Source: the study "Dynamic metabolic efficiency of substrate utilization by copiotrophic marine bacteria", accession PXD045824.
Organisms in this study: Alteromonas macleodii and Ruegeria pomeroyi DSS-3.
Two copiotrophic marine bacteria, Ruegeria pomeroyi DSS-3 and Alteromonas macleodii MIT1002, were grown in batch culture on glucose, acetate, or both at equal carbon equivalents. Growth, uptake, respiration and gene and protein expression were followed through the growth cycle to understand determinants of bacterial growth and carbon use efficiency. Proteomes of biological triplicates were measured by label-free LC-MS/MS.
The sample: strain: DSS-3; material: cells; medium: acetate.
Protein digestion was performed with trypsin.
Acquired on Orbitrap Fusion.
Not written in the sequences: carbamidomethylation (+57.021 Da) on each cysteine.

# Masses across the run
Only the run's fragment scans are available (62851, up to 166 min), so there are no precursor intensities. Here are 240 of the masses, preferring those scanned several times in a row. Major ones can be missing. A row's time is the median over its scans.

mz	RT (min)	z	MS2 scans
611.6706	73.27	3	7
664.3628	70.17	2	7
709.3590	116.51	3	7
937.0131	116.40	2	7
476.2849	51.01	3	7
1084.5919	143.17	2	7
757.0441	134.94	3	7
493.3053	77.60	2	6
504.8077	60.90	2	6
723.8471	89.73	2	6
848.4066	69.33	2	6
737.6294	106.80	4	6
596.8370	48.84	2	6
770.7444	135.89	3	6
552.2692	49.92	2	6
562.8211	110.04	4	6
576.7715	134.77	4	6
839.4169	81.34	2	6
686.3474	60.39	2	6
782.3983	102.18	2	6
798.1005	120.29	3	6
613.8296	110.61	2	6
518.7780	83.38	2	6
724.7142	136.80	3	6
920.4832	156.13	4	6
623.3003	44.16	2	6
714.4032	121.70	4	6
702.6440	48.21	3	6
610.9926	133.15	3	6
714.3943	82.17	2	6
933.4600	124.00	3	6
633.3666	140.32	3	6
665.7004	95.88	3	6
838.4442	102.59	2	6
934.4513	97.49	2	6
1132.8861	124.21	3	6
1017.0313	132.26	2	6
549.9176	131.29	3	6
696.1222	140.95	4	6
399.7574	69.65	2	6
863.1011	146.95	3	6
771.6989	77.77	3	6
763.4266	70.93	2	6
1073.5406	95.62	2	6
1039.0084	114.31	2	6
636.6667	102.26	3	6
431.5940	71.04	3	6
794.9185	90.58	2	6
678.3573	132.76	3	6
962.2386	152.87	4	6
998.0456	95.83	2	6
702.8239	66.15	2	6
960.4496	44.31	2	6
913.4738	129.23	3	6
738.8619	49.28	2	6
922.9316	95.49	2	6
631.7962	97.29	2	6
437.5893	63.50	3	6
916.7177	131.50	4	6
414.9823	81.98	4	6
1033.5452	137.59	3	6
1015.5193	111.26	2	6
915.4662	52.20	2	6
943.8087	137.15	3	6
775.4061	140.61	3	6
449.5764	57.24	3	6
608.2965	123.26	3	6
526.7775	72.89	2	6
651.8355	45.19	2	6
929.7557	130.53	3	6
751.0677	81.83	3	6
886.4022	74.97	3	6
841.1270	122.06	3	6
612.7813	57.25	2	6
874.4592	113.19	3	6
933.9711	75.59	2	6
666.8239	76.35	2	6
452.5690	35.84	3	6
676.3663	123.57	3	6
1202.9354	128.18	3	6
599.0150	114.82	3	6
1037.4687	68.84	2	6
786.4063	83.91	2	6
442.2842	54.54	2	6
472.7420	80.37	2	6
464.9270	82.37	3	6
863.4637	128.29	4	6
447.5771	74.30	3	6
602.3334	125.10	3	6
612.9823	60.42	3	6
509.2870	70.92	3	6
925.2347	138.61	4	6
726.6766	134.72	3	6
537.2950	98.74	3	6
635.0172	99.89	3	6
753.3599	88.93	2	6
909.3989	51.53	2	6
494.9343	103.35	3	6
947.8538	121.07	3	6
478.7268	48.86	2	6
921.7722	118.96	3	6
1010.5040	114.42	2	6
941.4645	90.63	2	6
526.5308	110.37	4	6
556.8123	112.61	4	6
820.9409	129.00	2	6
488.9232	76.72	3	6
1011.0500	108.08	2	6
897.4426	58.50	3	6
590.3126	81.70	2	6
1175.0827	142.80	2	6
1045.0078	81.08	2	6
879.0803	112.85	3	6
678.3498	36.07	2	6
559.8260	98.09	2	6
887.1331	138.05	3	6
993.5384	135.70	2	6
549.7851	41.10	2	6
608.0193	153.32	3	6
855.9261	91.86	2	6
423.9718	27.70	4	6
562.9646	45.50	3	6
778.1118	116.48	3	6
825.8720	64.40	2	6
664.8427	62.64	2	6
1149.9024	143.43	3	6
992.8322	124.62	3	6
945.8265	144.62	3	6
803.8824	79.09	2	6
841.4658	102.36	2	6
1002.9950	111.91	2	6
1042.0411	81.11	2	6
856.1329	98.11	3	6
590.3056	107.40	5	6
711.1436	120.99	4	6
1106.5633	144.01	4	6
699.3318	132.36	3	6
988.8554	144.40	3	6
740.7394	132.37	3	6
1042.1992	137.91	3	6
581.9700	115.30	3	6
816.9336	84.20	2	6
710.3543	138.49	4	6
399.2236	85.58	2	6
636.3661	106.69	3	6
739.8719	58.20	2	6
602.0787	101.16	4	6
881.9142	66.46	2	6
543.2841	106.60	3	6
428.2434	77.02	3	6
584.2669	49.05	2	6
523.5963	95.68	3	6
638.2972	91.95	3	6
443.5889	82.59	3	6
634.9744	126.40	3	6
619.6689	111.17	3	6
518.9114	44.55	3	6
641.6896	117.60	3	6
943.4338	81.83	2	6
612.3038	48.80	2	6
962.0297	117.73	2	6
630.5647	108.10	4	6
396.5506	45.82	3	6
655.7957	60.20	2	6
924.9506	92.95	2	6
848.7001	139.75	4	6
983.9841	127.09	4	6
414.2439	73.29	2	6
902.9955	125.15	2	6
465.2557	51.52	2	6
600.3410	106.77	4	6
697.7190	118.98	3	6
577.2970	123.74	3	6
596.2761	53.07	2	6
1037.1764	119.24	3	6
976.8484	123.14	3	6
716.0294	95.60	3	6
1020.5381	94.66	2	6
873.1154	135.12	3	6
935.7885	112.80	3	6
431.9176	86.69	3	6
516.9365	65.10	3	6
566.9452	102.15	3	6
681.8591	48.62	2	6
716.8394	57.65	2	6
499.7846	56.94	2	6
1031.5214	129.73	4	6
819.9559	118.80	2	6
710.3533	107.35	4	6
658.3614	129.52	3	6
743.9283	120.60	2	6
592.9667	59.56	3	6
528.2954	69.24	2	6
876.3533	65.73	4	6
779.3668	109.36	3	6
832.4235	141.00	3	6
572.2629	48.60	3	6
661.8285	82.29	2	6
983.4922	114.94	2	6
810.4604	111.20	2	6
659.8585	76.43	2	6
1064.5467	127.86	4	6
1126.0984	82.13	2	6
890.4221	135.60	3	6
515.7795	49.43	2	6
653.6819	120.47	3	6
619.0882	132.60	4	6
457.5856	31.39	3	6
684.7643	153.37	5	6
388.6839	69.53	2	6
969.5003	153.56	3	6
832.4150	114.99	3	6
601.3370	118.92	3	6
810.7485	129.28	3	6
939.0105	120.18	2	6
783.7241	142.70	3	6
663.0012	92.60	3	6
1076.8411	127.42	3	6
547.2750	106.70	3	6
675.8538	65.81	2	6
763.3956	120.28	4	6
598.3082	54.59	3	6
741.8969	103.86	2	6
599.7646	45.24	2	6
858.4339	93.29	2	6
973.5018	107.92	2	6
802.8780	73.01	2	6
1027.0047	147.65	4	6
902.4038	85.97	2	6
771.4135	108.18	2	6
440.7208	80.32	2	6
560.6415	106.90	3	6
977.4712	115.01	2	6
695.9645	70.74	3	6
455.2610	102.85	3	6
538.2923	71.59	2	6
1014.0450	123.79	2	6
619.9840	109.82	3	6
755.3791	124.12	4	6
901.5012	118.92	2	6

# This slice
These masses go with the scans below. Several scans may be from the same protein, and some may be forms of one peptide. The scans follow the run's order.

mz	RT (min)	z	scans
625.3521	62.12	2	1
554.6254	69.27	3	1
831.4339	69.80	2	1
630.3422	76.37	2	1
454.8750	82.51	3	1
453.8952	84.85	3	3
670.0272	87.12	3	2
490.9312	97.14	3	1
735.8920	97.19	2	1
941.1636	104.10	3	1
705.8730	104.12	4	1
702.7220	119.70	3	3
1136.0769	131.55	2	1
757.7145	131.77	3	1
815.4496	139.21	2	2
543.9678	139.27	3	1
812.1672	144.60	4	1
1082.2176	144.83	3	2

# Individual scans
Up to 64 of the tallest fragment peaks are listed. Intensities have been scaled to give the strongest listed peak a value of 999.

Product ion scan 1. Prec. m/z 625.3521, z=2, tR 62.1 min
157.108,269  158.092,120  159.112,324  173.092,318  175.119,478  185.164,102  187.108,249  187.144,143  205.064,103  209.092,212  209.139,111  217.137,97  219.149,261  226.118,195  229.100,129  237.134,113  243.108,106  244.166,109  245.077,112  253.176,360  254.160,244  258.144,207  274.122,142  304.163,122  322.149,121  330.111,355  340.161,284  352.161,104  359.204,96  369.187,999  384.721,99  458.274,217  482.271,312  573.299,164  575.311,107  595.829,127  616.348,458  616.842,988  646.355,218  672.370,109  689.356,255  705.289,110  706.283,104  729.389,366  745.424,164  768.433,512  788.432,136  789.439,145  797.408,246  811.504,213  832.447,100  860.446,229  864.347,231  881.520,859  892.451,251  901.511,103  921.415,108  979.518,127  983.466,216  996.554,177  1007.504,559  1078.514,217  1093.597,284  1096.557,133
Annotated peaks: y1 at 175.119 | y8 at 768.433 | y8^2 at 384.721 | y9 at 881.520 | y10 at 996.554 | y11 at 1093.597 | b2 at 254.160 | b3 at 369.187 | b4 at 482.271 | y1-H2O at 157.108 | y1-NH3 at 158.092 | y10-NH3 at 979.518 | b2-NH3 at 237.134 | b3-NH3 at 352.161 | parent-H2O^2 at 616.348 | parent-NH3^2 at 616.842
Possible sequences:
- RPDLPPIATGGR (prob. 90%)

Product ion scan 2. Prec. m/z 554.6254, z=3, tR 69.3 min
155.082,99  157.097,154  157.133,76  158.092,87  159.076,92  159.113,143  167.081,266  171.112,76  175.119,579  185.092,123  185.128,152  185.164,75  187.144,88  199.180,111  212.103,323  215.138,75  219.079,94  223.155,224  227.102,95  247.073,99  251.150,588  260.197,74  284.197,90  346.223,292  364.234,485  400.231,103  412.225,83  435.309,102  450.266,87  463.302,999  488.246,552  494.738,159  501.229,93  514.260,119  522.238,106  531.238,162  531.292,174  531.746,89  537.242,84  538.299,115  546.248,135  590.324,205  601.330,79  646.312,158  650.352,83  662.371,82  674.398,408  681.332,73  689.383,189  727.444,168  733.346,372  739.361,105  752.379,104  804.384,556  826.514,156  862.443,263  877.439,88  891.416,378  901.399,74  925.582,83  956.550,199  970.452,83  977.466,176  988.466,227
Annotated peaks: y1 at 175.119 | y4 at 531.292 | y5 at 646.312 | y6 at 733.346 | y7 at 804.384 | y8 at 891.416 | y9 at 988.466 | y9^2 at 494.738 | b2 at 251.150 | b3 at 364.234 | b4 at 463.302 | b6 at 674.398 | y1-NH3 at 158.092 | y4-NH3 at 514.260 | y9-H2O at 970.452 | b3-H2O at 346.223 | a2 at 223.155 | a4 at 435.309 | internal PS-CO at 157.097 | internal SA at 159.076 | internal PS-H2O at 167.081 | internal PS at 185.092 | internal PN at 212.103
Possible sequences:
- HLIVPNPSASDQLDR (prob. 99%)
Likely also present: MDGGFIPSER/2 at m/z 554.76, with b2 at 247.073 | y4 at 488.246 | y5 at 601.330 | y8 at 862.443 | y9 at 977.466

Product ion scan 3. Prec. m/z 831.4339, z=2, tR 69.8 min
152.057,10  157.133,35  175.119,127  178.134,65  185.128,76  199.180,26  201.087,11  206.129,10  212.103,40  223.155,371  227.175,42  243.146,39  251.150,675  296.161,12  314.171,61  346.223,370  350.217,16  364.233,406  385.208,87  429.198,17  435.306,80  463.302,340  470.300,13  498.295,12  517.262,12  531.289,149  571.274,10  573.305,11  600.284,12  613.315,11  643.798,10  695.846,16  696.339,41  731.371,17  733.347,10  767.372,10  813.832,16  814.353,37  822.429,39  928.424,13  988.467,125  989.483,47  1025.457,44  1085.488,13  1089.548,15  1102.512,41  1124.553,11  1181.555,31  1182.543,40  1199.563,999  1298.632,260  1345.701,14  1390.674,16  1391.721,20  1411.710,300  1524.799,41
Same neutral mass as scan 2, in a different charge state. The peaks in common include that scan's b2, b3, b4, y1, y4, y6 and y9.
Annotated peaks: y1 at 175.119 | y4 at 531.289 | y6 at 733.347 | y9 at 988.467 | y10 at 1102.512 | y11 at 1199.563 | y11^2 at 600.284 | y12 at 1298.632 | y13 at 1411.710 | y14 at 1524.799 | b2 at 251.150 | b3 at 364.233 | b4 at 463.302 | y10-NH3 at 1085.488 | y11-H2O at 1181.555 | y11-NH3 at 1182.543 | b3-H2O at 346.223 | a2 at 223.155 | a4 at 435.306 | parent-H2O^2 at 822.429 | internal LI-CO at 199.180 | internal PN at 212.103 | internal LI at 227.175
Possible sequences:
- HLIVPNPSASDQLDR (prob. 99%)

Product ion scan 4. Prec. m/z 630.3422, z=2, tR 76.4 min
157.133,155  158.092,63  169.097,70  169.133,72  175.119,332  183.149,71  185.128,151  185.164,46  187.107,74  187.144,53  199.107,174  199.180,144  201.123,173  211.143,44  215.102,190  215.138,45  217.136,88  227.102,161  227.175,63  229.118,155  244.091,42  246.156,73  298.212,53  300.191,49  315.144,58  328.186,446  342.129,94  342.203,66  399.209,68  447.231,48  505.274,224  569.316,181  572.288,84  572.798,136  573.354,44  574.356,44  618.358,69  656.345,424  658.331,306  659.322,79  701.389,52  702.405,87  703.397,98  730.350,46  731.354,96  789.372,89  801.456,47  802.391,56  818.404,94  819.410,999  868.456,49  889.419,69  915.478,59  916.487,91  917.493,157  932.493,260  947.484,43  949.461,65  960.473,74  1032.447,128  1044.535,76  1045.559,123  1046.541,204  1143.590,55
Annotated peaks: y1 at 175.119 | y3 at 399.209 | y5 at 569.316 | y6 at 656.345 | y7 at 819.410 | y8 at 932.493 | b2 at 215.102 | b3 at 328.186 | y1-NH3 at 158.092 | y7-NH3 at 802.391 | y10-NH3^2 at 572.288 | a2 at 187.107 | a3 at 300.191 | internal LI-CO at 199.180 | internal LS at 201.123 | internal LI at 227.175 | internal DL at 229.118 | internal DLI at 342.203
Possible sequences:
- VDLIYSGLSHR (prob. 99%)
Likely also present: LTPEEALAGTTR/2 at m/z 629.84, with b2 at 215.138 | y5 at 505.274 | y6 at 618.358 | y9 at 947.484 | y10 at 1044.535

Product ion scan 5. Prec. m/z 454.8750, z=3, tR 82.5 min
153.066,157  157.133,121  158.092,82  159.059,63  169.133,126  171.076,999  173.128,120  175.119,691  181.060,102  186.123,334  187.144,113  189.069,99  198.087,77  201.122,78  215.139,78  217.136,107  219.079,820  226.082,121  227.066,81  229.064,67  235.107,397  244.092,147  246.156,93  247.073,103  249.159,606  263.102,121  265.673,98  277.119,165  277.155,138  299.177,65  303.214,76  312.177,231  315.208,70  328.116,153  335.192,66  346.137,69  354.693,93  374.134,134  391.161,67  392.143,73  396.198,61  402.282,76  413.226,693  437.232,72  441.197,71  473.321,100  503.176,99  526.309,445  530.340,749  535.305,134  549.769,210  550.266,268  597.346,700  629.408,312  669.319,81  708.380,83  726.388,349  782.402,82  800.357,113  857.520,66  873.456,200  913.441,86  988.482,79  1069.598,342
Annotated peaks: y1 at 175.119 | y2 at 312.177 | y3 at 413.226 | y4 at 526.309 | y5 at 597.346 | y5^2 at 299.177 | y6 at 726.388 | y7 at 873.456 | y7^2 at 437.232 | y8 at 988.482 | b2 at 247.073 | y1-NH3 at 158.092 | y3-NH3 at 396.198 | y6-H2O at 708.380 | y6-H2O^2 at 354.693 | y9-H2O^2 at 549.769 | y9-NH3^2 at 550.266 | b2-H2O at 229.064 | a2 at 219.079 | internal LT-CO at 187.144 | internal LT at 215.139 | internal DF-CO at 235.107 | internal QD at 244.092 | internal DF at 263.102 | internal FE at 277.119 | internal DFE-H2O at 374.134 | internal QDF at 391.161 | internal DFE at 392.143
Possible sequences:
- DMQDFEALTHR (prob. 99%)
Likely also present: YLMGVGKPDDIVGAVKR/4 at m/z 455.25, with b2 at 277.155 | y2 at 303.214 | y3 at 402.282 | y4 at 473.321 | y5 at 530.340 | y6 at 629.408 | y8 at 857.520 | y10 at 1069.598

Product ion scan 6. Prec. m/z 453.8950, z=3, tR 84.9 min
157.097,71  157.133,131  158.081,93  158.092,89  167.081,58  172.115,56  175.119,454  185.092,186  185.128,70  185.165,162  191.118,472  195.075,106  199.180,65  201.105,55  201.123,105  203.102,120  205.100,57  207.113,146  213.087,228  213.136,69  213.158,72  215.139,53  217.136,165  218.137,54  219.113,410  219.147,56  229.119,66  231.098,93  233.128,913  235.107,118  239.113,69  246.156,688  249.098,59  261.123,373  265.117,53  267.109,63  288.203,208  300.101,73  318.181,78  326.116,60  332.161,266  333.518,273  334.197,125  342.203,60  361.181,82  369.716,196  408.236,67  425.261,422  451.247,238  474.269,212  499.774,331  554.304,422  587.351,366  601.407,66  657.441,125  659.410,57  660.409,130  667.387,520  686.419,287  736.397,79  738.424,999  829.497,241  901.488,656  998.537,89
Annotated peaks: y1 at 175.119 | y2 at 288.203 | y3 at 425.261 | y3^2 at 213.136 | y4 at 554.304 | y5 at 667.387 | y5^2 at 334.197 | y6 at 738.424 | y6^2 at 369.716 | y7 at 901.488 | y7^2 at 451.247 | y8 at 998.537 | y8^2 at 499.774 | y8^3 at 333.518 | b2 at 231.098 | y1-NH3 at 158.092 | y3-NH3 at 408.236 | b2-H2O at 213.087 | a2 at 203.102 | internal AL-CO at 157.133 | internal AL at 185.128 | internal YA-CO at 207.113 | internal PY-CO at 233.128 | internal YA at 235.107 | internal EH-CO at 239.113 | internal EH-H2O at 249.098 | internal PY at 261.123 | internal EH at 267.109 | internal PYA at 332.161
Possible sequences:
- ETMPYALEHLR (prob. 99%)

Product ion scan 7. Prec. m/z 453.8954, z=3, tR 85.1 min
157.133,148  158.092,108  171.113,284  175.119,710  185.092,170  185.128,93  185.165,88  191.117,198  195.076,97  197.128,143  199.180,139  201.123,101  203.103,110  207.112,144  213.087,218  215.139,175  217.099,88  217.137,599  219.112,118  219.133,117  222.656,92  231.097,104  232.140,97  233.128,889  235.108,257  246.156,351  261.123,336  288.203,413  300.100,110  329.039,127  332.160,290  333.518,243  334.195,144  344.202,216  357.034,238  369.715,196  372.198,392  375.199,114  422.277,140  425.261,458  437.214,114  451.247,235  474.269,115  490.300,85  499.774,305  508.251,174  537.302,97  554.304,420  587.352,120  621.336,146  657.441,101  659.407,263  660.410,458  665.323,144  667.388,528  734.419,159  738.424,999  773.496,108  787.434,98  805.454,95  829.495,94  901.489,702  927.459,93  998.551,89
The same precursor as scan 6 and at about the same time. Shared peaks include that scan's y5, y5^2, y6, y6^2, y7, y7^2, y8^2 and y8^3.
Annotated peaks: y1 at 175.119 | y2 at 288.203 | y3 at 425.261 | y4 at 554.304 | y5 at 667.388 | y5^2 at 334.195 | y6 at 738.424 | y6^2 at 369.715 | y7 at 901.489 | y7^2 at 451.247 | y8^2 at 499.774 | y8^3 at 333.518 | b2 at 231.097 | y1-NH3 at 158.092 | b2-H2O at 213.087 | a2 at 203.103 | internal PYA at 332.160
Possible sequences:
- ETMPYALEHLR (prob. 99%)

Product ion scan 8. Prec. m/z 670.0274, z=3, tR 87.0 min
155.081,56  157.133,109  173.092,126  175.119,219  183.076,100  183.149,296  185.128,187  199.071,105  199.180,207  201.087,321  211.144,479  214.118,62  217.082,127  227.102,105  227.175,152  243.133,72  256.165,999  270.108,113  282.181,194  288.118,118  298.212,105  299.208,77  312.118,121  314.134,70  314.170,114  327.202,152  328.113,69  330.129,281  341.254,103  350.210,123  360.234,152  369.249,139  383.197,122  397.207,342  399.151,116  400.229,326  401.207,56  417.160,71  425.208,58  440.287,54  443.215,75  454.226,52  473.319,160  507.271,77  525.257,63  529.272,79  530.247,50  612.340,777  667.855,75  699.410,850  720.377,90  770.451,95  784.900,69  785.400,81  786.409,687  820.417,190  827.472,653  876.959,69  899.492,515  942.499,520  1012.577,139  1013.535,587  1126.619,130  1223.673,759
Annotated peaks: y1 at 175.119 | y3 at 360.234 | y4 at 473.319 | y6 at 699.410 | y6^2 at 350.210 | y7 at 770.451 | y8 at 827.472 | y9 at 942.499 | y10 at 1013.535 | y10^2 at 507.271 | y11 at 1126.619 | y12 at 1223.673 | y12^2 at 612.340 | y14^2 at 720.377 | y15^2 at 784.900 | y16^2 at 820.417 | y17^2 at 876.959 | b3 at 256.165 | b4 at 369.249 | b5 at 440.287 | b8 at 785.400 | y13-H2O^2 at 667.855 | a4 at 341.254 | internal AL-CO at 157.133 | internal AE-CO at 173.092 | internal AE-H2O at 183.076 | internal PL-CO at 183.149 | internal AL at 185.128 | internal ES-H2O at 199.071 | internal LL-CO at 199.180 | internal AE at 201.087 | internal PL at 211.144 | internal ES at 217.082 | internal EP at 227.102 | internal LL at 227.175 | internal EI at 243.133 | internal AES-H2O at 270.108 | internal PLA at 282.181 | internal AES at 288.118 | internal ALL at 298.212 | internal IGK at 299.208 | internal SEP at 314.134 | internal LAE at 314.170 | internal PLAD at 397.207 | internal AESE at 417.160 | internal PLADG at 454.226
Possible sequences:
- AALLAESEPLADGAPEIGKR (prob. 99%)

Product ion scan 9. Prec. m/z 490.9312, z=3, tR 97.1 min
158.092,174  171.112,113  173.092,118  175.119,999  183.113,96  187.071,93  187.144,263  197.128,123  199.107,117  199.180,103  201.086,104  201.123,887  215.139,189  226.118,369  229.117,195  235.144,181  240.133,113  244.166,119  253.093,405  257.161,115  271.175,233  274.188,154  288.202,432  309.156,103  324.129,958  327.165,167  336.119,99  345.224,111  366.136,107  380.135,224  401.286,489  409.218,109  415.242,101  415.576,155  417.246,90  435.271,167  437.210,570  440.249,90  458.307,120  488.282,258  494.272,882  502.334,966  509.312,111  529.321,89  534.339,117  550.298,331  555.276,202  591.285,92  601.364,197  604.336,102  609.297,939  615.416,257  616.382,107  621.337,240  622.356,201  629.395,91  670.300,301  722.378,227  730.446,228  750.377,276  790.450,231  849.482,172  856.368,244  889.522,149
Annotated peaks: y1 at 175.119 | y2 at 288.202 | y3 at 401.286 | y4 at 502.334 | y5 at 615.416 | y6 at 730.446 | b2 at 226.118 | b3 at 327.165 | b4 at 440.249 | b5 at 555.276 | b6 at 670.300 | b8 at 856.368 | y1-NH3 at 158.092 | y2-NH3 at 271.175 | b3-H2O at 309.156
Possible sequences:
- PQTLDDADLTILR (prob. 99%)
Likely also present: DHAIIAEIDGYVR/3 at m/z 491.25, with b2 at 253.093 | y2 at 274.188 | b3 at 324.129 | b4 at 437.210 | y4 at 494.272 | b5 at 550.298 | y5 at 609.297 | b6 at 621.337 | y6 at 722.378 | b7 at 750.377

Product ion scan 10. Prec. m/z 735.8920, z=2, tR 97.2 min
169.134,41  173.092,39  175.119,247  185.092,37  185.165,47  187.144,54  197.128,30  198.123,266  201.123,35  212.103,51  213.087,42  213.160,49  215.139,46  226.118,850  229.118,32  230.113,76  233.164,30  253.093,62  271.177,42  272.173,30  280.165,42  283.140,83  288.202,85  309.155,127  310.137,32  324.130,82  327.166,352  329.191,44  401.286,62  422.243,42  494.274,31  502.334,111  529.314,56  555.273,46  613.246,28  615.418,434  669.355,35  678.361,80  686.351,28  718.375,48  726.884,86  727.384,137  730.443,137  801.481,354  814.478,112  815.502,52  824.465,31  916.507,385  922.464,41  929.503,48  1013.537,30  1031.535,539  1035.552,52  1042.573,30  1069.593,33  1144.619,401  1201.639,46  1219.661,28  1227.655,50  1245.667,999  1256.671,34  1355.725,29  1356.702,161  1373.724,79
Same neutral mass as scan 9, at another charge and at about the same time. Recurring here: that scan's b3, b5, y1, y2, y3, y4, y5 and y6.
Annotated peaks: y1 at 175.119 | y2 at 288.202 | y3 at 401.286 | y4 at 502.334 | y5 at 615.418 | y6 at 730.443 | y7 at 801.481 | y8 at 916.507 | y9 at 1031.535 | y10 at 1144.619 | y11 at 1245.667 | y12 at 1373.724 | b2 at 226.118 | b3 at 327.166 | b5 at 555.273 | y2-NH3 at 271.177 | y11-H2O at 1227.655 | y12-H2O at 1355.725 | y12-NH3 at 1356.702 | y12-H2O^2 at 678.361 | b3-H2O at 309.155 | b3-NH3 at 310.137 | b4-H2O at 422.243 | a2 at 198.123 | parent-H2O^2 at 726.884 | parent-NH3^2 at 727.384 | internal TL-CO at 187.144 | internal TL-H2O at 197.128 | internal LD-CO at 201.123 | internal QT-H2O at 212.103 | internal TL at 215.139 | internal LD at 229.118 | internal QT at 230.113
Possible sequences:
- PQTLDDADLTILR (prob. 99%)

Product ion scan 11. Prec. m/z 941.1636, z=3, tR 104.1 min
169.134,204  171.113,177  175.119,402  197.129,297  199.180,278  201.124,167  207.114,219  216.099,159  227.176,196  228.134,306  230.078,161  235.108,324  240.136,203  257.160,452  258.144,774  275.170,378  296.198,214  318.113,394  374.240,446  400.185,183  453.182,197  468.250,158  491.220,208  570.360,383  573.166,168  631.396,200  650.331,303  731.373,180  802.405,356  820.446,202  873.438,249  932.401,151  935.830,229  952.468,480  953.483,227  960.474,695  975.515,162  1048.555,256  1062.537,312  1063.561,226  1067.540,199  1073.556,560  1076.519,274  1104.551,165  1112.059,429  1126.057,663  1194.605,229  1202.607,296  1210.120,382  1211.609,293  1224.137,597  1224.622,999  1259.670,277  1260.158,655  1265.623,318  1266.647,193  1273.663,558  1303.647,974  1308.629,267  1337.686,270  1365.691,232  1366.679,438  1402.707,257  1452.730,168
Annotated peaks: y2 at 275.170 | y3 at 374.240 | y5 at 570.360 | b2 at 235.108 | b17^2 at 952.468 | b19^2 at 1076.519 | b20^2 at 1126.057 | b22^2 at 1224.137 | b23^2 at 1273.663 | b24^2 at 1337.686 | y2-H2O at 257.160 | y2-NH3 at 258.144 | y14-H2O^2 at 820.446 | y18-NH3^2 at 1048.555 | b9-NH3 at 960.474 | b19-H2O^2 at 1067.540 | a2 at 207.114 | internal VPV at 296.198
Possible sequences:
- AYVTSDALRGEQMLRPDFTVPVVQK selected as M+1 (prob. 90%)

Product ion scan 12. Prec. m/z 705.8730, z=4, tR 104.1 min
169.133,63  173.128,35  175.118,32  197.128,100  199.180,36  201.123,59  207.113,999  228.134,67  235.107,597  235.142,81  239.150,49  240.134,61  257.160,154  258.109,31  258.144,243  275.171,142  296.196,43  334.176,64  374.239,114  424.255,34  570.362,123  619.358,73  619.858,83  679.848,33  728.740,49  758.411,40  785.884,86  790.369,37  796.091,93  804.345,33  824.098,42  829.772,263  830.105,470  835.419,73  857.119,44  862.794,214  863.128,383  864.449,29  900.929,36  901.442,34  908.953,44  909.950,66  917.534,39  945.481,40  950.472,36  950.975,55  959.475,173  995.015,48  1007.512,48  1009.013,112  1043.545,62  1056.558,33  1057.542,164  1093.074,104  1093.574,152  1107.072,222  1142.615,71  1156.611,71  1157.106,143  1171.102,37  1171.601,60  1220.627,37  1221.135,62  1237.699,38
Annotated peaks: y2 at 275.171 | y3 at 374.239 | y5 at 570.362 | y19^3 at 728.740 | y21^3 at 796.091 | y22^3 at 829.772 | y23^3 at 862.794 | b2 at 235.107 | b3 at 334.176 | y2-H2O at 257.160 | y2-NH3 at 258.144 | a2 at 207.113 | internal VP-CO at 169.133 | internal VT-CO at 173.128 | internal VP at 197.128 | internal VT at 201.123 | internal VQ at 228.134 | internal EQ at 258.109 | internal VPV at 296.196 | internal PVVQ at 424.255 | y22^3 M+1 at 830.105 | y23^3 M+1 at 863.128
Possible sequences:
- AYVTSDALRGEQMLRPDFTVPVVQK (prob. 90%)

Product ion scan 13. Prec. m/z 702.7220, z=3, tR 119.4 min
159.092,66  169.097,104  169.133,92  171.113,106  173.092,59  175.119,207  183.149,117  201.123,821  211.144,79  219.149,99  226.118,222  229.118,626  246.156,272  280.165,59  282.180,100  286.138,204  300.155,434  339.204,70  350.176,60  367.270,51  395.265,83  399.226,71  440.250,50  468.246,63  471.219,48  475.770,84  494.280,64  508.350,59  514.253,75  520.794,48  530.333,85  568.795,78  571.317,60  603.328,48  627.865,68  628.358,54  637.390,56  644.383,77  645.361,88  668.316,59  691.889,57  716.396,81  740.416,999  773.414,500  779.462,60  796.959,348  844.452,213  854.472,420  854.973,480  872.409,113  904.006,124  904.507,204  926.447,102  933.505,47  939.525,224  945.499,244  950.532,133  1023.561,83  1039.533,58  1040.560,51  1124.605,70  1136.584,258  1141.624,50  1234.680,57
Annotated peaks: y1 at 175.119 | y2 at 246.156 | y5 at 644.383 | y9^2 at 520.794 | y10 at 1141.624 | y10^2 at 571.317 | y11^2 at 627.865 | y12^2 at 691.889 | y13^2 at 740.416 | y14^2 at 796.959 | y15^2 at 854.472 | y16^2 at 904.006 | y17^2 at 939.525 | b2 at 229.118 | b3 at 300.155 | b4 at 399.226 | b5 at 514.253 | y9-NH3 at 1023.561 | y10-NH3 at 1124.605 | a2 at 201.123 | internal PA at 169.097 | internal AV at 171.113 | internal LP-CO at 183.149 | internal LP at 211.144 | internal PQ at 226.118 | internal PAL at 282.180 | internal AVD at 286.138 | internal LPQ at 339.204 | internal PQIT at 440.250 | y15^2 M+1 at 854.973 | y16^2 M+1 at 904.507
Possible sequences:
- DIAVDLPQITPALDRLEAR (prob. 99%)

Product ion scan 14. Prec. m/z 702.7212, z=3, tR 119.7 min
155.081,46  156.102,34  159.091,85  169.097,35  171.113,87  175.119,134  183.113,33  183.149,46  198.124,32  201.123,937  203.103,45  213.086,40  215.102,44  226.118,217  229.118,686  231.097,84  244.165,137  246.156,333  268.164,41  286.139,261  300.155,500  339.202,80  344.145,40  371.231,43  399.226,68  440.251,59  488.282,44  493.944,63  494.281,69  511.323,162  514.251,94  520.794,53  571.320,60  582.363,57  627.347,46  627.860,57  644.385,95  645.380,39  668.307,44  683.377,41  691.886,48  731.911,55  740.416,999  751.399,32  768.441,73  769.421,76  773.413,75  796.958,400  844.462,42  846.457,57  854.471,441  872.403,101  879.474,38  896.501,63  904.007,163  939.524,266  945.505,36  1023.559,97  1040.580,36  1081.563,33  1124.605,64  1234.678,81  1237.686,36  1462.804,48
The same precursor as scan 13 and at about the same time. The peaks in common include scan 13's y10^2, y11^2, y12^2, y13^2, y14^2, y15^2, y16^2 and y17^2.
Annotated peaks: y1 at 175.119 | y2 at 246.156 | y4 at 488.282 | y5 at 644.385 | y9 at 1040.580 | y9^2 at 520.794 | y10^2 at 571.320 | y11^2 at 627.860 | y12^2 at 691.886 | y13^2 at 740.416 | y14^2 at 796.958 | y15^2 at 854.471 | y16^2 at 904.007 | y17^2 at 939.524 | b2 at 229.118 | b3 at 300.155 | b4 at 399.226 | b5 at 514.251 | b12 at 1234.678 | y9-NH3 at 1023.559 | y10-NH3 at 1124.605 | y11-NH3 at 1237.686 | y12-NH3^2 at 683.377 | y13-NH3^2 at 731.911 | a2 at 201.123 | a4 at 371.231 | internal PA at 169.097 | internal AV at 171.113 | internal PQ-CO at 198.124 | internal VD at 215.102 | internal PQ at 226.118 | internal AVD at 286.139 | internal LPQ at 339.202 | internal PQIT at 440.251
Possible sequences:
- DIAVDLPQITPALDRLEAR (prob. 99%)

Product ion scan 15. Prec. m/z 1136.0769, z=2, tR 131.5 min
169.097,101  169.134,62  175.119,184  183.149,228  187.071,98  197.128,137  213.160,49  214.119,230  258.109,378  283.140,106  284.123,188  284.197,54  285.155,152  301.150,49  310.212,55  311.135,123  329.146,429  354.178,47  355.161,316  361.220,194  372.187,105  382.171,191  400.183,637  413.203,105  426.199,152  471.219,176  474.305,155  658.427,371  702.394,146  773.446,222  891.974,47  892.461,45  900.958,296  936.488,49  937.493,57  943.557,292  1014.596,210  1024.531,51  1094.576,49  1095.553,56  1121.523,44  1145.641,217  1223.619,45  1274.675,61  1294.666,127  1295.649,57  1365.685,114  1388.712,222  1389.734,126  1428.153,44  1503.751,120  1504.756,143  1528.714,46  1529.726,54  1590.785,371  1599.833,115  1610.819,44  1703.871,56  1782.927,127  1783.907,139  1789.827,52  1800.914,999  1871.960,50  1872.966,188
Annotated peaks: y1 at 175.119 | y3 at 361.220 | y4 at 474.305 | y6 at 658.427 | y7 at 773.446 | y9 at 943.557 | y10 at 1014.596 | y11 at 1145.641 | y12 at 1274.675 | y13 at 1388.712 | y14 at 1503.751 | y15 at 1590.785 | y16 at 1703.871 | y17 at 1800.914 | y17^2 at 900.958 | y18 at 1871.960 | y18^2 at 936.488 | b2 at 187.071 | b3 at 258.109 | b4 at 329.146 | b5 at 400.183 | b6 at 471.219 | y17-H2O at 1782.927 | y17-NH3 at 1783.907 | y17-NH3^2 at 892.461 | b4-H2O at 311.135 | b5-H2O at 382.171 | a4 at 301.150 | a5 at 372.187 | internal AP at 169.097 | internal AAA at 214.119 | internal AAAA at 285.155 | internal PISD at 413.203 | y14 M+1 at 1504.756
Possible sequences:
- ADAAAAPISDNEMAGLDALLSVR (prob. 90%)

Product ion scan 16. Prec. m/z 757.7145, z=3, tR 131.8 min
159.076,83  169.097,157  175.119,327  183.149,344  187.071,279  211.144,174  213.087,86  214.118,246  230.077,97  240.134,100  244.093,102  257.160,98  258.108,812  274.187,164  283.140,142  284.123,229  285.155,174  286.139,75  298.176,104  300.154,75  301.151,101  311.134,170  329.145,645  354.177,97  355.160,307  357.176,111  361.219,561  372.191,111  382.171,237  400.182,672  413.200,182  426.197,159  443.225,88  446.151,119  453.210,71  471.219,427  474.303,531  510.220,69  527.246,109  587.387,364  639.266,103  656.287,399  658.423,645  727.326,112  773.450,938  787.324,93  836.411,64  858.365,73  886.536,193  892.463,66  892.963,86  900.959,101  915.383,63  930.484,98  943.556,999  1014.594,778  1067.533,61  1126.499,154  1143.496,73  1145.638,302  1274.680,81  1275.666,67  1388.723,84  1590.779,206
The same neutral mass as scan 15, in a different charge state and at about the same time. Shared peaks include that scan's y7, y9, y10, y11, y12, y13, y15 and y17^2.
Annotated peaks: y1 at 175.119 | y2 at 274.187 | y3 at 361.219 | y4 at 474.303 | y5 at 587.387 | y6 at 658.423 | y7 at 773.450 | y8 at 886.536 | y9 at 943.556 | y10 at 1014.594 | y11 at 1145.638 | y12 at 1274.680 | y13 at 1388.723 | y15 at 1590.779 | y17^2 at 900.959 | b2 at 187.071 | b3 at 258.108 | b4 at 329.145 | b5 at 400.182 | b6 at 471.219 | b12 at 1126.499 | y2-NH3 at 257.160 | b4-H2O at 311.134 | b5-H2O at 382.171 | b6-H2O at 453.210 | a2 at 159.076 | a4 at 301.151 | a6 at 443.225 | internal AP at 169.097 | internal PI-CO at 183.149 | internal PI at 211.144 | internal AAA at 214.118 | internal DN at 230.077 | internal AAP at 240.134 | internal NE at 244.093 | internal AAAA at 285.155 | internal GLD at 286.139 | internal PIS at 298.176 | internal LDA at 300.154 | internal AGLD at 357.176 | internal PISD at 413.200 | internal SDNE at 446.151 | internal PISDN at 527.246 | internal PISDNE at 656.287
Possible sequences:
- ADAAAAPISDNEMAGLDALLSVR (prob. 99%)

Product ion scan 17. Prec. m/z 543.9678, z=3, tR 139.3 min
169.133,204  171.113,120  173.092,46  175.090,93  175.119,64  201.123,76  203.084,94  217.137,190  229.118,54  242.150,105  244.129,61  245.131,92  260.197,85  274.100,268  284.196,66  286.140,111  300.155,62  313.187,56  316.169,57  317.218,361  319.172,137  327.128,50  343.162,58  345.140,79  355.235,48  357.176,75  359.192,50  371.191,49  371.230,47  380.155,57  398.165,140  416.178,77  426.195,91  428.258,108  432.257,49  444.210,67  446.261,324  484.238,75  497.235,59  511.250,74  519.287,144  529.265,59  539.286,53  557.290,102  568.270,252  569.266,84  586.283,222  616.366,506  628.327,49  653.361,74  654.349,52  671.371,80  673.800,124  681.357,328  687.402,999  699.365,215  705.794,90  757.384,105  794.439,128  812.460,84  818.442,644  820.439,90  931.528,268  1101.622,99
Annotated peaks: y2 at 260.197 | y3 at 317.218 | y4 at 446.261 | y6 at 616.366 | y7 at 687.402 | y8 at 818.442 | y9 at 931.528 | b3 at 244.129 | b5 at 416.178 | b6 at 529.265 | b7 at 586.283 | b8 at 699.365 | b5-H2O at 398.165 | b6-H2O at 511.250 | b7-H2O at 568.270 | b8-H2O at 681.357 | b9-H2O at 794.439 | a8 at 671.371 | internal IG at 171.113 | internal AT at 173.092 | internal MA-CO at 175.090 | internal DI-CO at 201.123 | internal MA at 203.084 | internal LM-CO at 217.137 | internal DI at 229.118 | internal AAV at 242.150 | internal LM at 245.131 | internal IGI at 284.196 | internal GDI at 286.140 | internal AVE at 300.155 | internal LMA at 316.169 | internal GDIG at 343.162 | internal ATGD at 345.140 | internal AVEG at 357.176 | internal AAVE at 371.191
Possible sequences:
- AATGDIGILMAAVEGLK (prob. 99%)

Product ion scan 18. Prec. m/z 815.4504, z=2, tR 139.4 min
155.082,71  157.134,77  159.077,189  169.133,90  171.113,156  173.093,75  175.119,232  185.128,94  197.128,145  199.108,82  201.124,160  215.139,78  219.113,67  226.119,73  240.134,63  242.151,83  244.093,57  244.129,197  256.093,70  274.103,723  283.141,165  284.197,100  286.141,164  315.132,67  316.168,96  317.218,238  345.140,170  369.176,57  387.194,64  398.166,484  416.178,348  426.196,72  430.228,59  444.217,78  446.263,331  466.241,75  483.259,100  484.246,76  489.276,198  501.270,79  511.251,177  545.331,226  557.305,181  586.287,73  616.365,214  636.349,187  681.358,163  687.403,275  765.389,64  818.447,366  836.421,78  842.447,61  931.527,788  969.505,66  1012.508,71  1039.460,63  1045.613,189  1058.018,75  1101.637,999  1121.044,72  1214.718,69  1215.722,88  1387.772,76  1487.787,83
The same neutral mass as scan 17, in a different charge state and at about the same time. The peaks in common include that scan's b5, b7, y3, y4, y6, y7, y8 and y9.
Annotated peaks: y3 at 317.218 | y4 at 446.263 | y5 at 545.331 | y6 at 616.365 | y7 at 687.403 | y8 at 818.447 | y9 at 931.527 | y11 at 1101.637 | y12 at 1214.718 | b3 at 244.129 | b5 at 416.178 | b7 at 586.287 | b3-H2O at 226.119 | b4-H2O at 283.141 | b5-H2O at 398.166 | b6-H2O at 511.251 | b8-H2O at 681.358 | internal AT-H2O at 155.082 | internal TG at 159.077 | internal IG at 171.113 | internal AT at 173.093 | internal AAV at 242.151 | internal TGD-H2O at 256.093 | internal TGD at 274.103 | internal IGI at 284.197 | internal GDI at 286.141 | internal LMA at 316.168 | internal ATGD at 345.140 | y12 M+1 at 1215.722
Possible sequences:
- AATGDIGILMAAVEGLK (prob. 99%)
Likely also present: AGADVVLNSFTDRDEDHALAAALAAEFGVSAR/4 at m/z 815.66, with y1 at 175.119 | b4 at 315.132 | y5 at 489.276 | y6 at 636.349 | y7 at 765.389 | y8 at 836.421

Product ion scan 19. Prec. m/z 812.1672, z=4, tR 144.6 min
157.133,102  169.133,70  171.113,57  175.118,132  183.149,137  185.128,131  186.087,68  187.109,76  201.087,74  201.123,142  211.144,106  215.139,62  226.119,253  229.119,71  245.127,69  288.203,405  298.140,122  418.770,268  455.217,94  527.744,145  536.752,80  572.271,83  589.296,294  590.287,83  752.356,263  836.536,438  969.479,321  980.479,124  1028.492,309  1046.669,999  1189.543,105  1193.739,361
Annotated peaks: y1 at 175.118 | y2 at 288.203 | y5 at 589.296 | y6 at 752.356 | y8 at 980.479 | b13 at 1189.543 | y5-NH3 at 572.271 | internal PAE at 298.140
Possible sequences:
- AGFEAAGAQGVETPILQPAETLLDLYGEDIR selected as M+1 (prob. 60%)
- other (prob. 40%)

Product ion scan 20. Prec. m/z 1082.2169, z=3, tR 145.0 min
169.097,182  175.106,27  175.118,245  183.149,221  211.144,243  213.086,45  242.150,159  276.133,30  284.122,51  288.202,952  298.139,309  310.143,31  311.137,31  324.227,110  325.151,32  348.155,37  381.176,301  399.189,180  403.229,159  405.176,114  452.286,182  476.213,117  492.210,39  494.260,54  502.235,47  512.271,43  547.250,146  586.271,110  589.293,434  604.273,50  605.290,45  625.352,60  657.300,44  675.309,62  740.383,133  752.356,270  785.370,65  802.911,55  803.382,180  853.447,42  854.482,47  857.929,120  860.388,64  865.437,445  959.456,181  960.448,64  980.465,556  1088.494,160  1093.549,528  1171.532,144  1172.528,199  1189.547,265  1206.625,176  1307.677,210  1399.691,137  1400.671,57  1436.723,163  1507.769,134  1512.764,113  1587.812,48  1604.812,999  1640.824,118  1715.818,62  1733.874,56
Annotated peaks: y1 at 175.118 | y2 at 288.202 | y3 at 403.229 | y5 at 589.293 | y6 at 752.356 | y7 at 865.437 | y8 at 980.465 | y9 at 1093.549 | y10 at 1206.625 | y11 at 1307.677 | y12 at 1436.723 | y13 at 1507.769 | y14 at 1604.812 | y14^2 at 802.911 | b3 at 276.133 | b4 at 405.176 | b5 at 476.213 | b6 at 547.250 | b7 at 604.273 | b8 at 675.309 | b10 at 860.388 | b11 at 959.456 | b12 at 1088.494 | b13 at 1189.547 | b15 at 1399.691 | b16 at 1512.764 | b17 at 1640.824 | y15-H2O^2 at 857.929 | b8-H2O at 657.300 | b13-H2O at 1171.532 | b13-NH3 at 1172.528 | internal PA at 169.097 | internal PI-CO at 183.149 | internal PI at 211.144 | internal LQ at 242.150 | internal PAE at 298.139 | internal PIL at 324.227 | internal FEA at 348.155 | internal PAET at 399.189 | internal PILQ at 452.286 | internal PAETL at 512.271 | internal PAETLL at 625.352
Possible sequences:
- AGFEAAGAQGVETPILQPAETLLDLYGEDIR (prob. 99%)

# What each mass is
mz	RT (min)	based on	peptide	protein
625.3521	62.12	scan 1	RPDLPPIATGGR	Histidine--tRNA ligase (Q5LVN2)
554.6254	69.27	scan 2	HLIVPNPSASDQLDR	TRAP transporter small permease protein (Q5LQC0)
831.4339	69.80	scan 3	HLIVPNPSASDQLDR	TRAP transporter small permease protein (Q5LQC0)
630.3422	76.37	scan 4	VDLIYSGLSHR	TRAP transporter small permease protein (Q5LQC0)
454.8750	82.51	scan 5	DMQDFEALTHR	Transcriptional regulator, AsnC family (Q5LRE1)
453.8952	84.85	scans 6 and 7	ETMPYALEHLR	Histidine--tRNA ligase (Q5LVN2)
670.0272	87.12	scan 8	AALLAESEPLADGAPEIGKR	Histidine--tRNA ligase (Q5LVN2)
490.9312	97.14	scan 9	PQTLDDADLTILR	Transcriptional regulator, AsnC family (Q5LRE1)
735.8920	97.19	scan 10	PQTLDDADLTILR	Transcriptional regulator, AsnC family (Q5LRE1)
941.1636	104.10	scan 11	AYVTSDALRGEQMLRPDFTVPVVQK selected as M+1	Histidine--tRNA ligase (Q5LVN2)
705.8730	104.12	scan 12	AYVTSDALRGEQMLRPDFTVPVVQK	Histidine--tRNA ligase (Q5LVN2)
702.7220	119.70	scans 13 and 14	DIAVDLPQITPALDRLEAR	Histidine--tRNA ligase (Q5LVN2)
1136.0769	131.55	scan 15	ADAAAAPISDNEMAGLDALLSVR	Histidine--tRNA ligase (Q5LVN2)
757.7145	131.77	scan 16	ADAAAAPISDNEMAGLDALLSVR	Histidine--tRNA ligase (Q5LVN2)
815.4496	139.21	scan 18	AATGDIGILMAAVEGLK	Histidine--tRNA ligase (Q5LVN2)
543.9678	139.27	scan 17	AATGDIGILMAAVEGLK	Histidine--tRNA ligase (Q5LVN2)
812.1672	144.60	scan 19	AGFEAAGAQGVETPILQPAETLLDLYGEDIR selected as M+1 (uncertain)	Histidine--tRNA ligase (Q5LVN2), if the peptide is right
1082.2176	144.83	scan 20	AGFEAAGAQGVETPILQPAETLLDLYGEDIR	Histidine--tRNA ligase (Q5LVN2)

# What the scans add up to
- Scans 1, 6, 7, 8, 11, 12, 13, 14, 15, 16, 17, 18 and 20: 8 peptides of Histidine--tRNA ligase (SPO0668, Q5LVN2). These scans cover residues 16-46, 49-73, 139-155, 192-211, 225-277 and 317-328 of its 362 residues. Scan 19 may belong here too.
- Scans 2, 3 and 4: 2 peptides of TRAP transporter small permease protein (SPO2572, Q5LQC0). These scans cover residues 94-104 and 136-150 of its 231 residues.
- Scans 5, 9 and 10: 2 peptides of Transcriptional regulator, AsnC family (SPO2189, Q5LRE1). These scans cover residues 2-14 and 116-126 of its 154 residues.